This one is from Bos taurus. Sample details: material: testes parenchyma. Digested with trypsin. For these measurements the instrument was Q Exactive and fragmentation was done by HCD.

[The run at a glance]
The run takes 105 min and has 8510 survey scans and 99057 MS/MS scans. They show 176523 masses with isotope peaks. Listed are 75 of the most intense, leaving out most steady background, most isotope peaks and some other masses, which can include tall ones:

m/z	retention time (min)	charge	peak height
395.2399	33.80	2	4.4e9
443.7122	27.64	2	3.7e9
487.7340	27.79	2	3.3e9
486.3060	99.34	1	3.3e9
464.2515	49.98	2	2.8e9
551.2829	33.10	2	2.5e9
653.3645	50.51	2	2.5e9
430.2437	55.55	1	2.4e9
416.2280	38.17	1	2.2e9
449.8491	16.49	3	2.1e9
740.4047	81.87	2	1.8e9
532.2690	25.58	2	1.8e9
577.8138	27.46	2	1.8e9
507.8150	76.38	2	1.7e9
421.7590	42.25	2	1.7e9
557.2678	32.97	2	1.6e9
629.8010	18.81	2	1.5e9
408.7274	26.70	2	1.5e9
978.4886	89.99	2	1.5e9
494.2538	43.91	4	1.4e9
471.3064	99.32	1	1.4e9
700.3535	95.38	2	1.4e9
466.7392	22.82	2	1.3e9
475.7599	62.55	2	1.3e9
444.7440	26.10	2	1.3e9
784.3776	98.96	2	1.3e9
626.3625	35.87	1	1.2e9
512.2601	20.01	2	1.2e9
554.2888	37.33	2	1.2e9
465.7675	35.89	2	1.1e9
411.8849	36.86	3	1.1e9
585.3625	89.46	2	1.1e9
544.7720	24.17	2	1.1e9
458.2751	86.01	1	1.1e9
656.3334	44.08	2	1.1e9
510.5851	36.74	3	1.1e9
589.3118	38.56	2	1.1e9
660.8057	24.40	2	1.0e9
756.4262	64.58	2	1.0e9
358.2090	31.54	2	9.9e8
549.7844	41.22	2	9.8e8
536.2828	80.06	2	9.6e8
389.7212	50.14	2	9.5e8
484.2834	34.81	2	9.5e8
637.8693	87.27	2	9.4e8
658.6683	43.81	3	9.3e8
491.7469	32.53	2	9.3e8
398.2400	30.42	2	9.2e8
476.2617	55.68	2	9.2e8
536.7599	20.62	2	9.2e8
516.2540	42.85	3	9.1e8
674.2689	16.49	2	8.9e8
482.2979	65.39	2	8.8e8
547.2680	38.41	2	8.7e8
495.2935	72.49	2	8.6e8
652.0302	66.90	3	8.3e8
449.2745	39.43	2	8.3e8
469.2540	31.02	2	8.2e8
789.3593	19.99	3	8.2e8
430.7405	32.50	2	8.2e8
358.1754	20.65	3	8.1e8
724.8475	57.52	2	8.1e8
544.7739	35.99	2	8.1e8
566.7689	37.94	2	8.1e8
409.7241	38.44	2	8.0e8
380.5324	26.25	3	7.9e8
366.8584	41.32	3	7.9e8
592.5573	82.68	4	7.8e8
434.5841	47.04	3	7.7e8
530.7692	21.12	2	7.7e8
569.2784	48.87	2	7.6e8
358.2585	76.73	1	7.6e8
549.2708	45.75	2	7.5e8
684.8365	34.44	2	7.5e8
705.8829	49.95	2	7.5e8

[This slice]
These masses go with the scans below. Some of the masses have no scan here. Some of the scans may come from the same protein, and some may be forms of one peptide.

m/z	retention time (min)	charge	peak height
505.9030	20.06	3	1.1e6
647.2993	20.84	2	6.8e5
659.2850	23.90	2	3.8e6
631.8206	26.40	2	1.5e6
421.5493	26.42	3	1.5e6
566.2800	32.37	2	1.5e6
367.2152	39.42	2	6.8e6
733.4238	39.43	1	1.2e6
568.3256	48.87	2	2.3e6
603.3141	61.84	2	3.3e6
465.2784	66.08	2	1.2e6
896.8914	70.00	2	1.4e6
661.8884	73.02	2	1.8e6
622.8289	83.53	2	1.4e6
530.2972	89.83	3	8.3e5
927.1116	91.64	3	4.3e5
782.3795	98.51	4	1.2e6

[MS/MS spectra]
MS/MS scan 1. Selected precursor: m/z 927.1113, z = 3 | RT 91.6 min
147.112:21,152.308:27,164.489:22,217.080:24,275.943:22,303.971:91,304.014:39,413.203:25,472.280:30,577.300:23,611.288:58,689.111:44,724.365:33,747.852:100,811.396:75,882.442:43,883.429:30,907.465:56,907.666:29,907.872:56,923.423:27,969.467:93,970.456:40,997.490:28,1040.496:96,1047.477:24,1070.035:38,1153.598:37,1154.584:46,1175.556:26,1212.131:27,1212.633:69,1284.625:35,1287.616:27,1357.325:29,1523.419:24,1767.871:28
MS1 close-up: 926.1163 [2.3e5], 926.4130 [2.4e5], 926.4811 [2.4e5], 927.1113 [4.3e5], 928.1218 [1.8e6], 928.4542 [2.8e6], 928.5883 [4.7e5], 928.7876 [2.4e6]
Best match: WSPTGPGTSNPNANLMLASASFDSTVR as its M+1 isotope
Posterior probability: 90%
Close rivals: none in contention
Annotated peaks: y5 = 577.300, y6 = 724.365, y14-NH3++ = 747.852, y7 = 811.396, y8 = 882.442, y9 = 969.467, y10 = 1040.496, y11 = 1153.598, y12 = 1284.625, y26-H2O++ = 1287.616

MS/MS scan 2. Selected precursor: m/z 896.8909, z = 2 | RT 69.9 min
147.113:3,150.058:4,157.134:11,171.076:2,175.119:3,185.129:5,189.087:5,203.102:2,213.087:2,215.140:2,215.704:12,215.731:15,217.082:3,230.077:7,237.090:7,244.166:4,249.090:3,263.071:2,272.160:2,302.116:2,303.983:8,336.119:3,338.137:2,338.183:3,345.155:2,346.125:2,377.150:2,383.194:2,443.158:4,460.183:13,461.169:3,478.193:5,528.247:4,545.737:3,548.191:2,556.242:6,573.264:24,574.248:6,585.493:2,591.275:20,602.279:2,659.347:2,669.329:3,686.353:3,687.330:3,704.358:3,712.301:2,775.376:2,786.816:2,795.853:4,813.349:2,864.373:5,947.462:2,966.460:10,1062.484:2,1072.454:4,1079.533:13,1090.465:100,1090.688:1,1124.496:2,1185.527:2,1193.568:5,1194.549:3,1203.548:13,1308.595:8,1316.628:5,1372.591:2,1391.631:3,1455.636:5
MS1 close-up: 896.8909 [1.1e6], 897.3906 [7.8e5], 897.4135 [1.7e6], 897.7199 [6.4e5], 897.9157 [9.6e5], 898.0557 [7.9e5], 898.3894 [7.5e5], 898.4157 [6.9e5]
Best match: AISEELDHALNDM[+15.9949]TSM
Posterior probability: 99%
Close rivals: none in contention
Annotated peaks: y1 = 150.058, a2 = 157.134, b2 = 185.129, y2 = 237.090, a3 = 244.166, b3 = 272.160, y3 = 338.137, b4-H2O = 383.194, b15-H2O++ = 813.349, b9 = 966.460, b10 = 1079.533, b11 = 1193.568, b12 = 1308.595, b13-CH4SO = 1391.631, b13 = 1455.636

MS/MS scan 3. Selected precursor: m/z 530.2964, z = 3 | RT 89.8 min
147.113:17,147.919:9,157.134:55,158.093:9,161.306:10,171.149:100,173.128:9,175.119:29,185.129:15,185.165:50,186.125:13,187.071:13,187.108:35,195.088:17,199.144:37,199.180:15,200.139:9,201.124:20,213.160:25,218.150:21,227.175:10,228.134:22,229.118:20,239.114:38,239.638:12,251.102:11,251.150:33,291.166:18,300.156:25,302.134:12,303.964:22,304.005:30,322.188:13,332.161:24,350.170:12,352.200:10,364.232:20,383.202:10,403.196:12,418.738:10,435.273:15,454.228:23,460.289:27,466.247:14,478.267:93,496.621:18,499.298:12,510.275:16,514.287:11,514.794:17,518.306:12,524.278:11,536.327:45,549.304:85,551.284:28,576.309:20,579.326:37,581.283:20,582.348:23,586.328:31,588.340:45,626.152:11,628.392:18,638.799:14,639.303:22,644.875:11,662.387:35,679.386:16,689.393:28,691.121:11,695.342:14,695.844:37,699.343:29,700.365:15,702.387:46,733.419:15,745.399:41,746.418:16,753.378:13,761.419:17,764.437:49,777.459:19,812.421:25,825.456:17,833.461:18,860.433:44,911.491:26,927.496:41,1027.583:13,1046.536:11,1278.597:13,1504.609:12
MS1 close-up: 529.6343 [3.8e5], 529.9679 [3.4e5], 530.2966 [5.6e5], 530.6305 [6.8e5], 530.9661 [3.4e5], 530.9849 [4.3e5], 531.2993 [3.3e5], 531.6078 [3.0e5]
Best match: LHITALDYLAPYAK
Posterior probability: 99%
Close rivals: none in contention
Annotated peaks: y1 = 147.113, y2-H2O = 200.139, y2-NH3 = 201.124, y2 = 218.150, y4++ = 239.638, b2 = 251.150, internal-ALD = 300.156, internal-APY = 332.161, internal-HIT = 352.200, b3 = 364.232, internal-APYA = 403.196, y4 = 478.267, b5-H2O = 518.306, b5 = 536.327, y5 = 549.304, y6 = 662.387, b7-H2O = 746.418, b7 = 764.437, y7 = 825.456, b8 = 927.496

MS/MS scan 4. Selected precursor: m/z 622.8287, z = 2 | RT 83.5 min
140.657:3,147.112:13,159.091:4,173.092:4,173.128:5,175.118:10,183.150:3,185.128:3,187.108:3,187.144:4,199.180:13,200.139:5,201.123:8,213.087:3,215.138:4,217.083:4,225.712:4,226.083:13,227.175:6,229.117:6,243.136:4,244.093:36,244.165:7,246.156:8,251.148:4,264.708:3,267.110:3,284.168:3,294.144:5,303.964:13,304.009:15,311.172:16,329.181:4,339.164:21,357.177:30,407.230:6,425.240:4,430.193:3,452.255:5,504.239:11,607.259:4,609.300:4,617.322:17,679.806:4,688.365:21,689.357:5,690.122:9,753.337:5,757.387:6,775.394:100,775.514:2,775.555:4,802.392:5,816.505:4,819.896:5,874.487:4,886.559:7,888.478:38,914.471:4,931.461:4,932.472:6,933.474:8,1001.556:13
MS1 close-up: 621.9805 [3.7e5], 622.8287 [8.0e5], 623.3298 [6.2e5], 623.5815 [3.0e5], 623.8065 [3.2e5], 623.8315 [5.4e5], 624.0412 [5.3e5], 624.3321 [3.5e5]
Best match: ENLISALEEAR
Posterior probability: 99%
Close rivals: none in contention
Annotated peaks: internal-IS-CO = 173.128, y1 = 175.118, internal-AL = 185.128, internal-LI-CO = 199.180, internal-IS = 201.123, internal-LE-CO = 215.138, b2-H2O = 226.083, internal-LI = 227.175, internal-LE = 243.136, b2 = 244.093, y2 = 246.156, a3 = 329.181, b3-H2O = 339.164, b3 = 357.177, b4-H2O = 452.255, y4 = 504.239, y5 = 617.322, y6 = 688.365, y7-H2O = 757.387, y7 = 775.394, y8 = 888.478, y9 = 1001.556

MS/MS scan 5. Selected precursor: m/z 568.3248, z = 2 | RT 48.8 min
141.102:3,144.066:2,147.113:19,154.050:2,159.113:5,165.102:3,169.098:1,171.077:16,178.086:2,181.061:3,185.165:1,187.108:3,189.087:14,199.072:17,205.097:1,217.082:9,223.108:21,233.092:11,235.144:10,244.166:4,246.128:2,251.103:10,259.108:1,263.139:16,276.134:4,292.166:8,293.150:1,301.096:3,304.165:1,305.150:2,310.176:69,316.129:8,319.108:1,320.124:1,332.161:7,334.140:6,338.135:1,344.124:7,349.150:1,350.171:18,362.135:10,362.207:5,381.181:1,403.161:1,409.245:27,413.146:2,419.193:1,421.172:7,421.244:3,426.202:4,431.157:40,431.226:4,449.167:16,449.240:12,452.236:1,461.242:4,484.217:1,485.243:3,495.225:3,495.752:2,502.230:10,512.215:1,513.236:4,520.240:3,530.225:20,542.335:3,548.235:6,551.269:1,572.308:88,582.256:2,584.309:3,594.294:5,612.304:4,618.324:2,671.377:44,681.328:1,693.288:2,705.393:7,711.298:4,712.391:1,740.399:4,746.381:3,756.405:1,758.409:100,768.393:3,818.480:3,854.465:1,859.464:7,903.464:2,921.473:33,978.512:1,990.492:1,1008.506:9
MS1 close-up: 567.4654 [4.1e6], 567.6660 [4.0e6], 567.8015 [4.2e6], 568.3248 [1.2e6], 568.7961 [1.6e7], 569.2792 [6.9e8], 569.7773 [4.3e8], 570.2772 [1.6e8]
Best match: unknown
A peptide near this m/z would explain some peaks: ESYSVYVYK, charge 2, m/z 569.28; its peaks: y1 = 147.113, b2 = 217.082, y2 = 310.176, y3 = 409.245, y4 = 572.308, y5 = 671.377, y6 = 758.409, y7 = 921.473, y8 = 1008.506

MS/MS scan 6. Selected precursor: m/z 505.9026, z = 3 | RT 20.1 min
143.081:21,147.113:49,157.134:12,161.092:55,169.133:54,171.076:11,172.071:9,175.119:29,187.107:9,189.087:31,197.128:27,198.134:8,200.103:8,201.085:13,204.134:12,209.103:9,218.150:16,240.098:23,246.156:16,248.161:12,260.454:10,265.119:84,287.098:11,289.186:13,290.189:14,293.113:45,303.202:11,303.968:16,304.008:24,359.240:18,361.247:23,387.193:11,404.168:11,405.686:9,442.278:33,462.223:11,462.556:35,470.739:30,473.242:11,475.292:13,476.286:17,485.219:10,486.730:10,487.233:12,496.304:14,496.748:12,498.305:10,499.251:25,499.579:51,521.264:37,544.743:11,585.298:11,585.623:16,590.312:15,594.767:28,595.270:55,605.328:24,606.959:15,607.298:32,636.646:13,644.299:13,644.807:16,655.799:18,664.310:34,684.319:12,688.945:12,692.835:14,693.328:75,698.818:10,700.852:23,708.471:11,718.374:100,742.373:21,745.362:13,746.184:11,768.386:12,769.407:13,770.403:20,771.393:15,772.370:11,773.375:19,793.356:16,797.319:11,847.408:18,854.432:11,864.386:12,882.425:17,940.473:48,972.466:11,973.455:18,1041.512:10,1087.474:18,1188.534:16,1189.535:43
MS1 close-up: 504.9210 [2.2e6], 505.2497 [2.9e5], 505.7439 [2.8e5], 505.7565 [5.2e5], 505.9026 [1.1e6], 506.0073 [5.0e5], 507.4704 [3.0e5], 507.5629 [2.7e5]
Best match: TSNGDTPTHEDLTK
Posterior probability: 99%
Close rivals: none in contention
Annotated peaks: y1 = 147.113, a2 = 161.092, b2-H2O = 171.076, b2 = 189.087, y2 = 248.161, internal-NGD = 287.098, y3 = 361.247, y8-NH3++ = 462.223, y8++ = 470.739, y9++ = 521.264, y12-NH3++ = 655.799, y12++ = 664.310, y13-H2O++ = 698.818, y6 = 742.373, y8 = 940.473, y9 = 1041.512

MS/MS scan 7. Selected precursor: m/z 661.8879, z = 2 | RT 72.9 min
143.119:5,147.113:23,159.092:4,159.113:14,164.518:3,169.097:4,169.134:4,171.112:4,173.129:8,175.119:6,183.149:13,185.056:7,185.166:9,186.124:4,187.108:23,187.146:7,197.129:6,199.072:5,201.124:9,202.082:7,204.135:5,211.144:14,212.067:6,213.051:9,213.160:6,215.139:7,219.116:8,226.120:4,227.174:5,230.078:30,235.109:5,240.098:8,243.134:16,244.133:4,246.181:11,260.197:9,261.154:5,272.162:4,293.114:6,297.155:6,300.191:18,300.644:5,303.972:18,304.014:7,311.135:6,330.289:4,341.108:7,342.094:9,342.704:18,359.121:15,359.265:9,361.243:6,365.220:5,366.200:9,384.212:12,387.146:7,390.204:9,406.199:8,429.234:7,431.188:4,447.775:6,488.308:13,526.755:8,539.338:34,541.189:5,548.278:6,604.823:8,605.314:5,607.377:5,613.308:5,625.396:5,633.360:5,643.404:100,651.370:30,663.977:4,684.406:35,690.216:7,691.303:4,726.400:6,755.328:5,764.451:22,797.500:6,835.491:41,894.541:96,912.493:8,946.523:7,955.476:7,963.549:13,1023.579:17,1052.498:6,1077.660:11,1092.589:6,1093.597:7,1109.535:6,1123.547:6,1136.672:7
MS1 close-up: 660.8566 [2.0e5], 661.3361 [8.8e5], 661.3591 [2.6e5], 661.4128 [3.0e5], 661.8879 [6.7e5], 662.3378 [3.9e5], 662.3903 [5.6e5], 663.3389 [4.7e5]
Best match: SVIEPLPITPTR
Posterior probability: 99%
Close rivals: none in contention
Annotated peaks: a2 = 159.113, b2-H2O = 169.097, y1 = 175.119, b2 = 187.108, b3 = 300.191, y6++ = 342.704, b4 = 429.234, y8++ = 447.775, y6 = 684.406, y8 = 894.541, y9 = 1023.579, y10 = 1136.672

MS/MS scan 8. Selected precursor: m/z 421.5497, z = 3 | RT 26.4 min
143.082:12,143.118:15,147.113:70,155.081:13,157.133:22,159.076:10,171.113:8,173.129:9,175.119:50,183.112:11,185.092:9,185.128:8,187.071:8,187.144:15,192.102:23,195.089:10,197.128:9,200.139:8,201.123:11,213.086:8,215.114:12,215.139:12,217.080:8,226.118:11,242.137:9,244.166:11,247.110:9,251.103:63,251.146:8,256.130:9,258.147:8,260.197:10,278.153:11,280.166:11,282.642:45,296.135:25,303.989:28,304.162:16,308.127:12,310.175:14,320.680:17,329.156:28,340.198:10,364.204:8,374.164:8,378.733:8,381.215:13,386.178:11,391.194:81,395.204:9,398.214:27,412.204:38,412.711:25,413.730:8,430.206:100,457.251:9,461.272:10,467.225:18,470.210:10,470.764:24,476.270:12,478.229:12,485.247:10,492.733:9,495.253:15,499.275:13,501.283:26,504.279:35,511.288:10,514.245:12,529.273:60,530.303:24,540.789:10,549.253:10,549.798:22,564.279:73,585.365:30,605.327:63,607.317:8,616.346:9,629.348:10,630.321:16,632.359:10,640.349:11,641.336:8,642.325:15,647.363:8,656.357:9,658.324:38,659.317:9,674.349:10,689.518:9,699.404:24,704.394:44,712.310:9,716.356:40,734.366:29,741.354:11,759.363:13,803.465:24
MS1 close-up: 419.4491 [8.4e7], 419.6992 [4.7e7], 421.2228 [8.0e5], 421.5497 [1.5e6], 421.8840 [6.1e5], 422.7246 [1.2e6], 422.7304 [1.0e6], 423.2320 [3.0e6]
Best match: RGDTVETLSER
Posterior probability: 99%
Close rivals: none in contention
Annotated peaks: y1 = 175.119, y2 = 304.162, b3 = 329.156, y3-NH3 = 374.164, y3 = 391.194, b4 = 430.206, y4 = 504.279, b5 = 529.273, y5 = 605.327, a6 = 630.321, b6 = 658.324, y6-H2O = 716.356, y6 = 734.366, b7-H2O = 741.354, b7 = 759.363

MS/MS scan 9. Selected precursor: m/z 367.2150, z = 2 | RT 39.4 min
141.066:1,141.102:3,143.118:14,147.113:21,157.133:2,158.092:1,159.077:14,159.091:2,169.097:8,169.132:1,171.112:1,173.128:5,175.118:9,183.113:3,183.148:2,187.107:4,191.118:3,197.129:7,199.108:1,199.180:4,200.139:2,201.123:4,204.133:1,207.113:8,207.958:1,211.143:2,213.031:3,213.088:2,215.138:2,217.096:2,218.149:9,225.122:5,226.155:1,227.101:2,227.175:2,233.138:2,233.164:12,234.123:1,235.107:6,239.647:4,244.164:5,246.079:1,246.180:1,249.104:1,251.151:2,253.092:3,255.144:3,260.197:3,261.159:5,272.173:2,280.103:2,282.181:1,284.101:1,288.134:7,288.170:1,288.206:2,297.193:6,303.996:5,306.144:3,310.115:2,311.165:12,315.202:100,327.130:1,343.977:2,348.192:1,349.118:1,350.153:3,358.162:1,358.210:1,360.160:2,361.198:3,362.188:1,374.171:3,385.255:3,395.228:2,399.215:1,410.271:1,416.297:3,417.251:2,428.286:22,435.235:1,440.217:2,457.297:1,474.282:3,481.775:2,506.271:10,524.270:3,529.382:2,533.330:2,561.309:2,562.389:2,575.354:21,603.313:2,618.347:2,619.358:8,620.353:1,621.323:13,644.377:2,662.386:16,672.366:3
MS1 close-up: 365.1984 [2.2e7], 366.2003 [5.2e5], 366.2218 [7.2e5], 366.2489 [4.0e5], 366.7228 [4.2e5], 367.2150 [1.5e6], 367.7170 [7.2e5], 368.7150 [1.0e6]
Best match: ASFLPAK
Posterior probability: 99%
Close rivals: none in contention
Annotated peaks: b2-H2O = 141.066, internal-PA-CO = 141.102, y1 = 147.113, b2 = 159.077, internal-PA = 169.097, internal-LP-CO = 183.148, y2-H2O = 200.139, y2-NH3 = 201.123, internal-SF-CO = 207.113, internal-LP = 211.143, internal-SF-H2O = 217.096, y2 = 218.149, internal-FL-CO = 233.164, internal-SF = 235.107, internal-FL = 261.159, internal-LPA = 282.181, b3-H2O = 288.134, y3-H2O = 297.193, b3 = 306.144, y3 = 315.202, internal-SFL = 348.192, precursor-H2O++ = 358.210, y4 = 428.286, y5 = 575.354, y6-H2O = 644.377, y6 = 662.386

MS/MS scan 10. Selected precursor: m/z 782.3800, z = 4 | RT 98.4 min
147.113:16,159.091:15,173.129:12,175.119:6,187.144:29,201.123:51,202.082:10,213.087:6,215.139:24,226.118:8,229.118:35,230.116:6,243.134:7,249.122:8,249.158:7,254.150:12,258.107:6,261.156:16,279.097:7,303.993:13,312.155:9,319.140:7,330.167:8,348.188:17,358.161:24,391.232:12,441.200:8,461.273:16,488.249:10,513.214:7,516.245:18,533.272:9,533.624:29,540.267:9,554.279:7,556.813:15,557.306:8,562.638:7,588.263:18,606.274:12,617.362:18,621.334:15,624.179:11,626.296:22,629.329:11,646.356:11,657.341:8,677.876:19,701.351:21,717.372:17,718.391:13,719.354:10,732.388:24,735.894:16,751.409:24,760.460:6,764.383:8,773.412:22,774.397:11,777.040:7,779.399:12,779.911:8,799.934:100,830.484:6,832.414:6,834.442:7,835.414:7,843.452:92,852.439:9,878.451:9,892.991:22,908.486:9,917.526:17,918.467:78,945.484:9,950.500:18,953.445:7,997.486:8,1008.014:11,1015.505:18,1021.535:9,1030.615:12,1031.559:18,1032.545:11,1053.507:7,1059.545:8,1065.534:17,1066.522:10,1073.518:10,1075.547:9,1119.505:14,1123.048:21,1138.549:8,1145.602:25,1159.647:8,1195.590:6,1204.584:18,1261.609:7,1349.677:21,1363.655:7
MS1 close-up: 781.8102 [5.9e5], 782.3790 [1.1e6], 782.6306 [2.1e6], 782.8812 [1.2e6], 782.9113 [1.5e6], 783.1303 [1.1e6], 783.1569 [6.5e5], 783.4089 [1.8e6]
Best match: DLEFTIYDDDDVSPFLEGLEERPQRK
Posterior probability: 99%
Close rivals: none in contention
Annotated peaks: y1 = 147.113, internal-TI-CO = 187.144, a2 = 201.123, internal-TI = 215.139, internal-PQ = 226.118, b2 = 229.118, internal-LE = 243.134, internal-FT = 249.122, internal-YD = 279.097, a3 = 330.167, b3 = 358.161, y13+++ = 533.624, y9++ = 556.813, y14+++ = 562.638, b5-H2O = 588.263, b5 = 606.274, y10++ = 621.334, y11++ = 677.876, b6-H2O = 701.351, b6 = 719.354, y12++ = 751.409, y13++ = 799.934, y14-H2O++ = 834.442, y14++ = 843.452, y15++ = 892.991, y16++ = 950.500, y17++ = 1008.014, y18++ = 1065.534, y19++ = 1123.048, y20++ = 1204.584

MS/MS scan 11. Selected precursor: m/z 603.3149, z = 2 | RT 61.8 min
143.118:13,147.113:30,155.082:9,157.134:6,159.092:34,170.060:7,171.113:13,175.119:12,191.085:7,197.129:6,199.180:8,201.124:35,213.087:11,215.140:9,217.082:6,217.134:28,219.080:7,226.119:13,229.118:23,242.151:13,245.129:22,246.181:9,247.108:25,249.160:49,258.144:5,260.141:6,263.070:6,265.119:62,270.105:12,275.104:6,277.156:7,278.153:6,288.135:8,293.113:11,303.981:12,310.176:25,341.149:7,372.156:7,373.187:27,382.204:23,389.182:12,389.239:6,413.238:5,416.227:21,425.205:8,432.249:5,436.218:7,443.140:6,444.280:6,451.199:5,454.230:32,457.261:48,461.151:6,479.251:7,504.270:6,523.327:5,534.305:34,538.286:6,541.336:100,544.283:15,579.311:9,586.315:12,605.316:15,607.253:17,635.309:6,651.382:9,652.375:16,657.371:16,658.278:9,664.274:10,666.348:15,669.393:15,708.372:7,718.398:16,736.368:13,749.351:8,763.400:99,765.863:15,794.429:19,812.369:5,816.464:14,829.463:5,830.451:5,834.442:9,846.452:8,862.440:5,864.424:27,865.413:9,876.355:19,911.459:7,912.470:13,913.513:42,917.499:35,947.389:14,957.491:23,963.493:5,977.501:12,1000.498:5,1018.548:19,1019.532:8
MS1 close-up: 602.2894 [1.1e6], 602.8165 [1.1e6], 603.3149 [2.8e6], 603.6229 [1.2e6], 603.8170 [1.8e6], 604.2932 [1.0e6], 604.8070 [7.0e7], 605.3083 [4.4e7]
Best match: EYPFQPPTVK
Posterior probability: 98%
Close rivals: none in contention
Annotated peaks: y1 = 147.113, y2 = 246.181, a2 = 265.119, b2-H2O = 275.104, b2 = 293.113, b3-H2O = 372.156, internal-PFQ = 373.187, y4 = 444.280, y8++ = 457.261, y5-H2O = 523.327, y5 = 541.336, y6-H2O = 651.382, y6 = 669.393, y7 = 816.464, y8 = 913.513
Probable second peptide in the scan: YLDEDTIYHLQPSGR, charge 3, m/z 602.96; its peaks: y1 = 175.119, b2 = 277.156, y4 = 416.227, y5 = 544.283, y6 = 657.371, y7 = 794.429, y8 = 957.491

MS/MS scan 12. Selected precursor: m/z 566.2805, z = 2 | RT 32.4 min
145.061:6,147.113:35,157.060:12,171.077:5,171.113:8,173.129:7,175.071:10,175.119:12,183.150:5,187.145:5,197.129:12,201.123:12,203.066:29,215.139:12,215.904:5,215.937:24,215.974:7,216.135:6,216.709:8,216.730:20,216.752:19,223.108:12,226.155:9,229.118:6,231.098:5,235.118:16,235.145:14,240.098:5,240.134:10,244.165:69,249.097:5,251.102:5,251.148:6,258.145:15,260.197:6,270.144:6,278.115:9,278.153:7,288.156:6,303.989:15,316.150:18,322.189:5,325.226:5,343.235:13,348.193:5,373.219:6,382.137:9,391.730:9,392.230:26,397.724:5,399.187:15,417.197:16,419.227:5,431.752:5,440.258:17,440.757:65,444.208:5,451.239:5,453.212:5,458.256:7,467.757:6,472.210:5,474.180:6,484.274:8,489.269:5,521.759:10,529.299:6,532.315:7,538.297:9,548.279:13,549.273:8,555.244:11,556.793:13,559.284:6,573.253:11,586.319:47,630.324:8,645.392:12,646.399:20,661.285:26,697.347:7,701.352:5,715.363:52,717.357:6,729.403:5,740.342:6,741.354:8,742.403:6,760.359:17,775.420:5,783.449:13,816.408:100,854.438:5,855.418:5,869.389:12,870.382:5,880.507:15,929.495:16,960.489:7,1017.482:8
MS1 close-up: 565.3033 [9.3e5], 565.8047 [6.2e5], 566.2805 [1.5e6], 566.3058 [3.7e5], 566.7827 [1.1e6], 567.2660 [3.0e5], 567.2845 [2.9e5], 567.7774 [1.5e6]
Best match: SDITEGADVPK
Posterior probability: 99%
Close rivals: none in contention
Annotated peaks: y1 = 147.113, a2 = 175.071, b2 = 203.066, y2-H2O = 226.155, y2 = 244.165, a3 = 288.156, b3 = 316.150, y3 = 343.235, b4-H2O = 399.187, b4 = 417.197, y4 = 458.256, y5 = 529.299, y6 = 586.319, y7-H2O = 697.347, y7 = 715.363, y8 = 816.408, b9-H2O = 870.382, y9 = 929.495

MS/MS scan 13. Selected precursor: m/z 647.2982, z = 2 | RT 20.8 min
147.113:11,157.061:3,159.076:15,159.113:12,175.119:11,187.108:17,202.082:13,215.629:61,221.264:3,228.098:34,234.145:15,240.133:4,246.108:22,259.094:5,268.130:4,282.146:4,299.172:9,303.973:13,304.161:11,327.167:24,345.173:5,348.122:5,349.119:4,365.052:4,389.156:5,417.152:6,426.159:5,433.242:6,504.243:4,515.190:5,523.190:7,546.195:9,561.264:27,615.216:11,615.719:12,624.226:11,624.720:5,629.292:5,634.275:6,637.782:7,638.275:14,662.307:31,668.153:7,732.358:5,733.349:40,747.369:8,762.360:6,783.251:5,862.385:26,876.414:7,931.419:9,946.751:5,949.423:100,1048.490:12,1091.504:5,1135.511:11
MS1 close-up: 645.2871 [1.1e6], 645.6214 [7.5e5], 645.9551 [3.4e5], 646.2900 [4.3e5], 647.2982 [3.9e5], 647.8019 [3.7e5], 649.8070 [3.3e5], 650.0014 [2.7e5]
Best match: SASVSEATGAEER
Posterior probability: 99%
Close rivals: none in contention
Annotated peaks: b2 = 159.076, internal-SV-CO = 159.113, y1 = 175.119, internal-SV = 187.108, b3-H2O = 228.098, b3 = 246.108, internal-EE = 259.094, y2 = 304.161, b4-H2O = 327.167, b4 = 345.173, y4 = 504.243, y5 = 561.264, y6 = 662.307, b8 = 733.349, y8 = 862.385, y9-H2O = 931.419, y9 = 949.423, y10 = 1048.490, y11 = 1135.511

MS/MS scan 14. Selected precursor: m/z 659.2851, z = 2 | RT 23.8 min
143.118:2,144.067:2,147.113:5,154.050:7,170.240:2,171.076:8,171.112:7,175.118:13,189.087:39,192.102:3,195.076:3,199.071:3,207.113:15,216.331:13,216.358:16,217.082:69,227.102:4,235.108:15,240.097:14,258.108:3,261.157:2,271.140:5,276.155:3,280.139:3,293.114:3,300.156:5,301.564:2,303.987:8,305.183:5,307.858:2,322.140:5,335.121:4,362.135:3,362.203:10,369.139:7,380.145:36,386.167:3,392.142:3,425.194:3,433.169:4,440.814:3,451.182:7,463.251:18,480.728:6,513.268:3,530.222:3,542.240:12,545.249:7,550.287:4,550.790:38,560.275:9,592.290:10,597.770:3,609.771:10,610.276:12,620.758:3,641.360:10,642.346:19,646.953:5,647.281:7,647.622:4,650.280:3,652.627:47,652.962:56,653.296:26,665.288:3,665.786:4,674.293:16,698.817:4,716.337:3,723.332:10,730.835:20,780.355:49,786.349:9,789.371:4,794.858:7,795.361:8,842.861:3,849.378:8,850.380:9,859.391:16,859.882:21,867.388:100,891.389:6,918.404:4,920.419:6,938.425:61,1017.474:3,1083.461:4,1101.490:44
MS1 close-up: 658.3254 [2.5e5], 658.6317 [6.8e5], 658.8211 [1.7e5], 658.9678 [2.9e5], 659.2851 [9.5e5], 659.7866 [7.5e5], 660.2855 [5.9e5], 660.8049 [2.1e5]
Best match: SEYASGMETGGTK
Posterior probability: 99%
Close rivals: none in contention
Annotated peaks: y1 = 147.113, a2 = 189.087, b2-H2O = 199.071, internal-YA-CO = 207.113, b2 = 217.082, internal-YA = 235.108, internal-EY = 293.114, y3 = 305.183, internal-YAS = 322.140, b3-H2O = 362.135, y4 = 362.203, b3 = 380.145, y9-H2O++ = 425.194, b4-H2O = 433.169, b4 = 451.182, y5 = 463.251, y11-H2O++ = 542.240, y6 = 592.290, precursor-H2O++ = 650.280, y7 = 723.332, y8 = 780.355, y9-H2O = 849.378, y9 = 867.388, y10-H2O = 920.419, y10 = 938.425, y11 = 1101.490

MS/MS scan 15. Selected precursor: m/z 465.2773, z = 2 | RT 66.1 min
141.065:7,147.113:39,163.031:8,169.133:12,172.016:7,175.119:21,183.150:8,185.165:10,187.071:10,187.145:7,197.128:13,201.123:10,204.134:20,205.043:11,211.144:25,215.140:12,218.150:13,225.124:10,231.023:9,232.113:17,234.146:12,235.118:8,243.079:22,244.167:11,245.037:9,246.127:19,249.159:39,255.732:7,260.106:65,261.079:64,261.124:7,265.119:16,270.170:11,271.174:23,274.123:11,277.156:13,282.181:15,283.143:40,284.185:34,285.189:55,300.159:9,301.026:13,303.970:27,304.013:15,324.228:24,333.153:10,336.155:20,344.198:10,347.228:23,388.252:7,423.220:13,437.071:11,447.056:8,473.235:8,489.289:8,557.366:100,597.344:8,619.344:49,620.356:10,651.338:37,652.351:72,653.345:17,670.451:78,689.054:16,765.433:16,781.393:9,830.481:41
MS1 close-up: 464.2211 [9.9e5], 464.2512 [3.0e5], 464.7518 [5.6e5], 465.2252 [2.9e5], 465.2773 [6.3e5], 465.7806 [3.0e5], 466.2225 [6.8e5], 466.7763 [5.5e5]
Best match: VC[+57.0215]LPIISK
Posterior probability: 99%
Close rivals: none in contention
Annotated peaks: y1 = 147.113, a2 = 232.113, y2 = 234.146, b2 = 260.106, internal-LPI = 324.228, y3 = 347.228, y5 = 557.366, y6 = 670.451, b7-H2O = 765.433, y7 = 830.481

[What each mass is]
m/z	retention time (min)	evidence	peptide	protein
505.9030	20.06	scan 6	TSNGDTPTHEDLTK	EPB41
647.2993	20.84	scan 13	SASVSEATGAEER	TRIP12
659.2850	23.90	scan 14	SEYASGMETGGTK	DDX31
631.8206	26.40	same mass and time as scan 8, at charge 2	RGDTVETLSER	GART
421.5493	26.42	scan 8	RGDTVETLSER	GART
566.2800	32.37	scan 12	SDITEGADVPK	INTS12
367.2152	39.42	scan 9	ASFLPAK	DDX31
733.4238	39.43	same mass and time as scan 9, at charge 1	ASFLPAK	DDX31
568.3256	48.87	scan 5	not assigned	-
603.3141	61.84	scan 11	EYPFQPPTVK	UBE2L6
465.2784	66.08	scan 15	VC[+57.0215]LPIISK	UBE2L6
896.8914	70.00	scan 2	AISEELDHALNDM[+15.9949]TSM	a variant or close relative of TPM1
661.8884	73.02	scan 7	SVIEPLPITPTR	PAK1
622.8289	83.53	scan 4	ENLISALEEAR	GART
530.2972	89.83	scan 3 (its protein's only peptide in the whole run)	LHITALDYLAPYAK	NIP7 (rests on one peptide)
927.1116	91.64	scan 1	WSPTGPGTSNPNANLMLASASFDSTVR as its M+1 isotope	TBL1XR1
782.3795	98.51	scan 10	DLEFTIYDDDDVSPFLEGLEERPQRK	PSMA1

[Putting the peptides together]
- Scans 4 and 8: 2 peptides of Trifunctional purine biosynthetic protein adenosine-3 (GART, Q59A32). These scans cover residues 394-404 and 965-975 of its 1010 residues.
- Scans 9 and 14: 2 peptides of ATP-dependent RNA helicase (DDX31, A0AAA9RRF7). These scans cover residues 56-62 and 692-704 of its 736 residues.
- Scans 11 and 15: 2 peptides of Ubiquitin/ISG15-conjugating enzyme E2 L6 (UBE2L6, A5PJC4). These scans cover residues 60-69 and 85-92 of its 153 residues.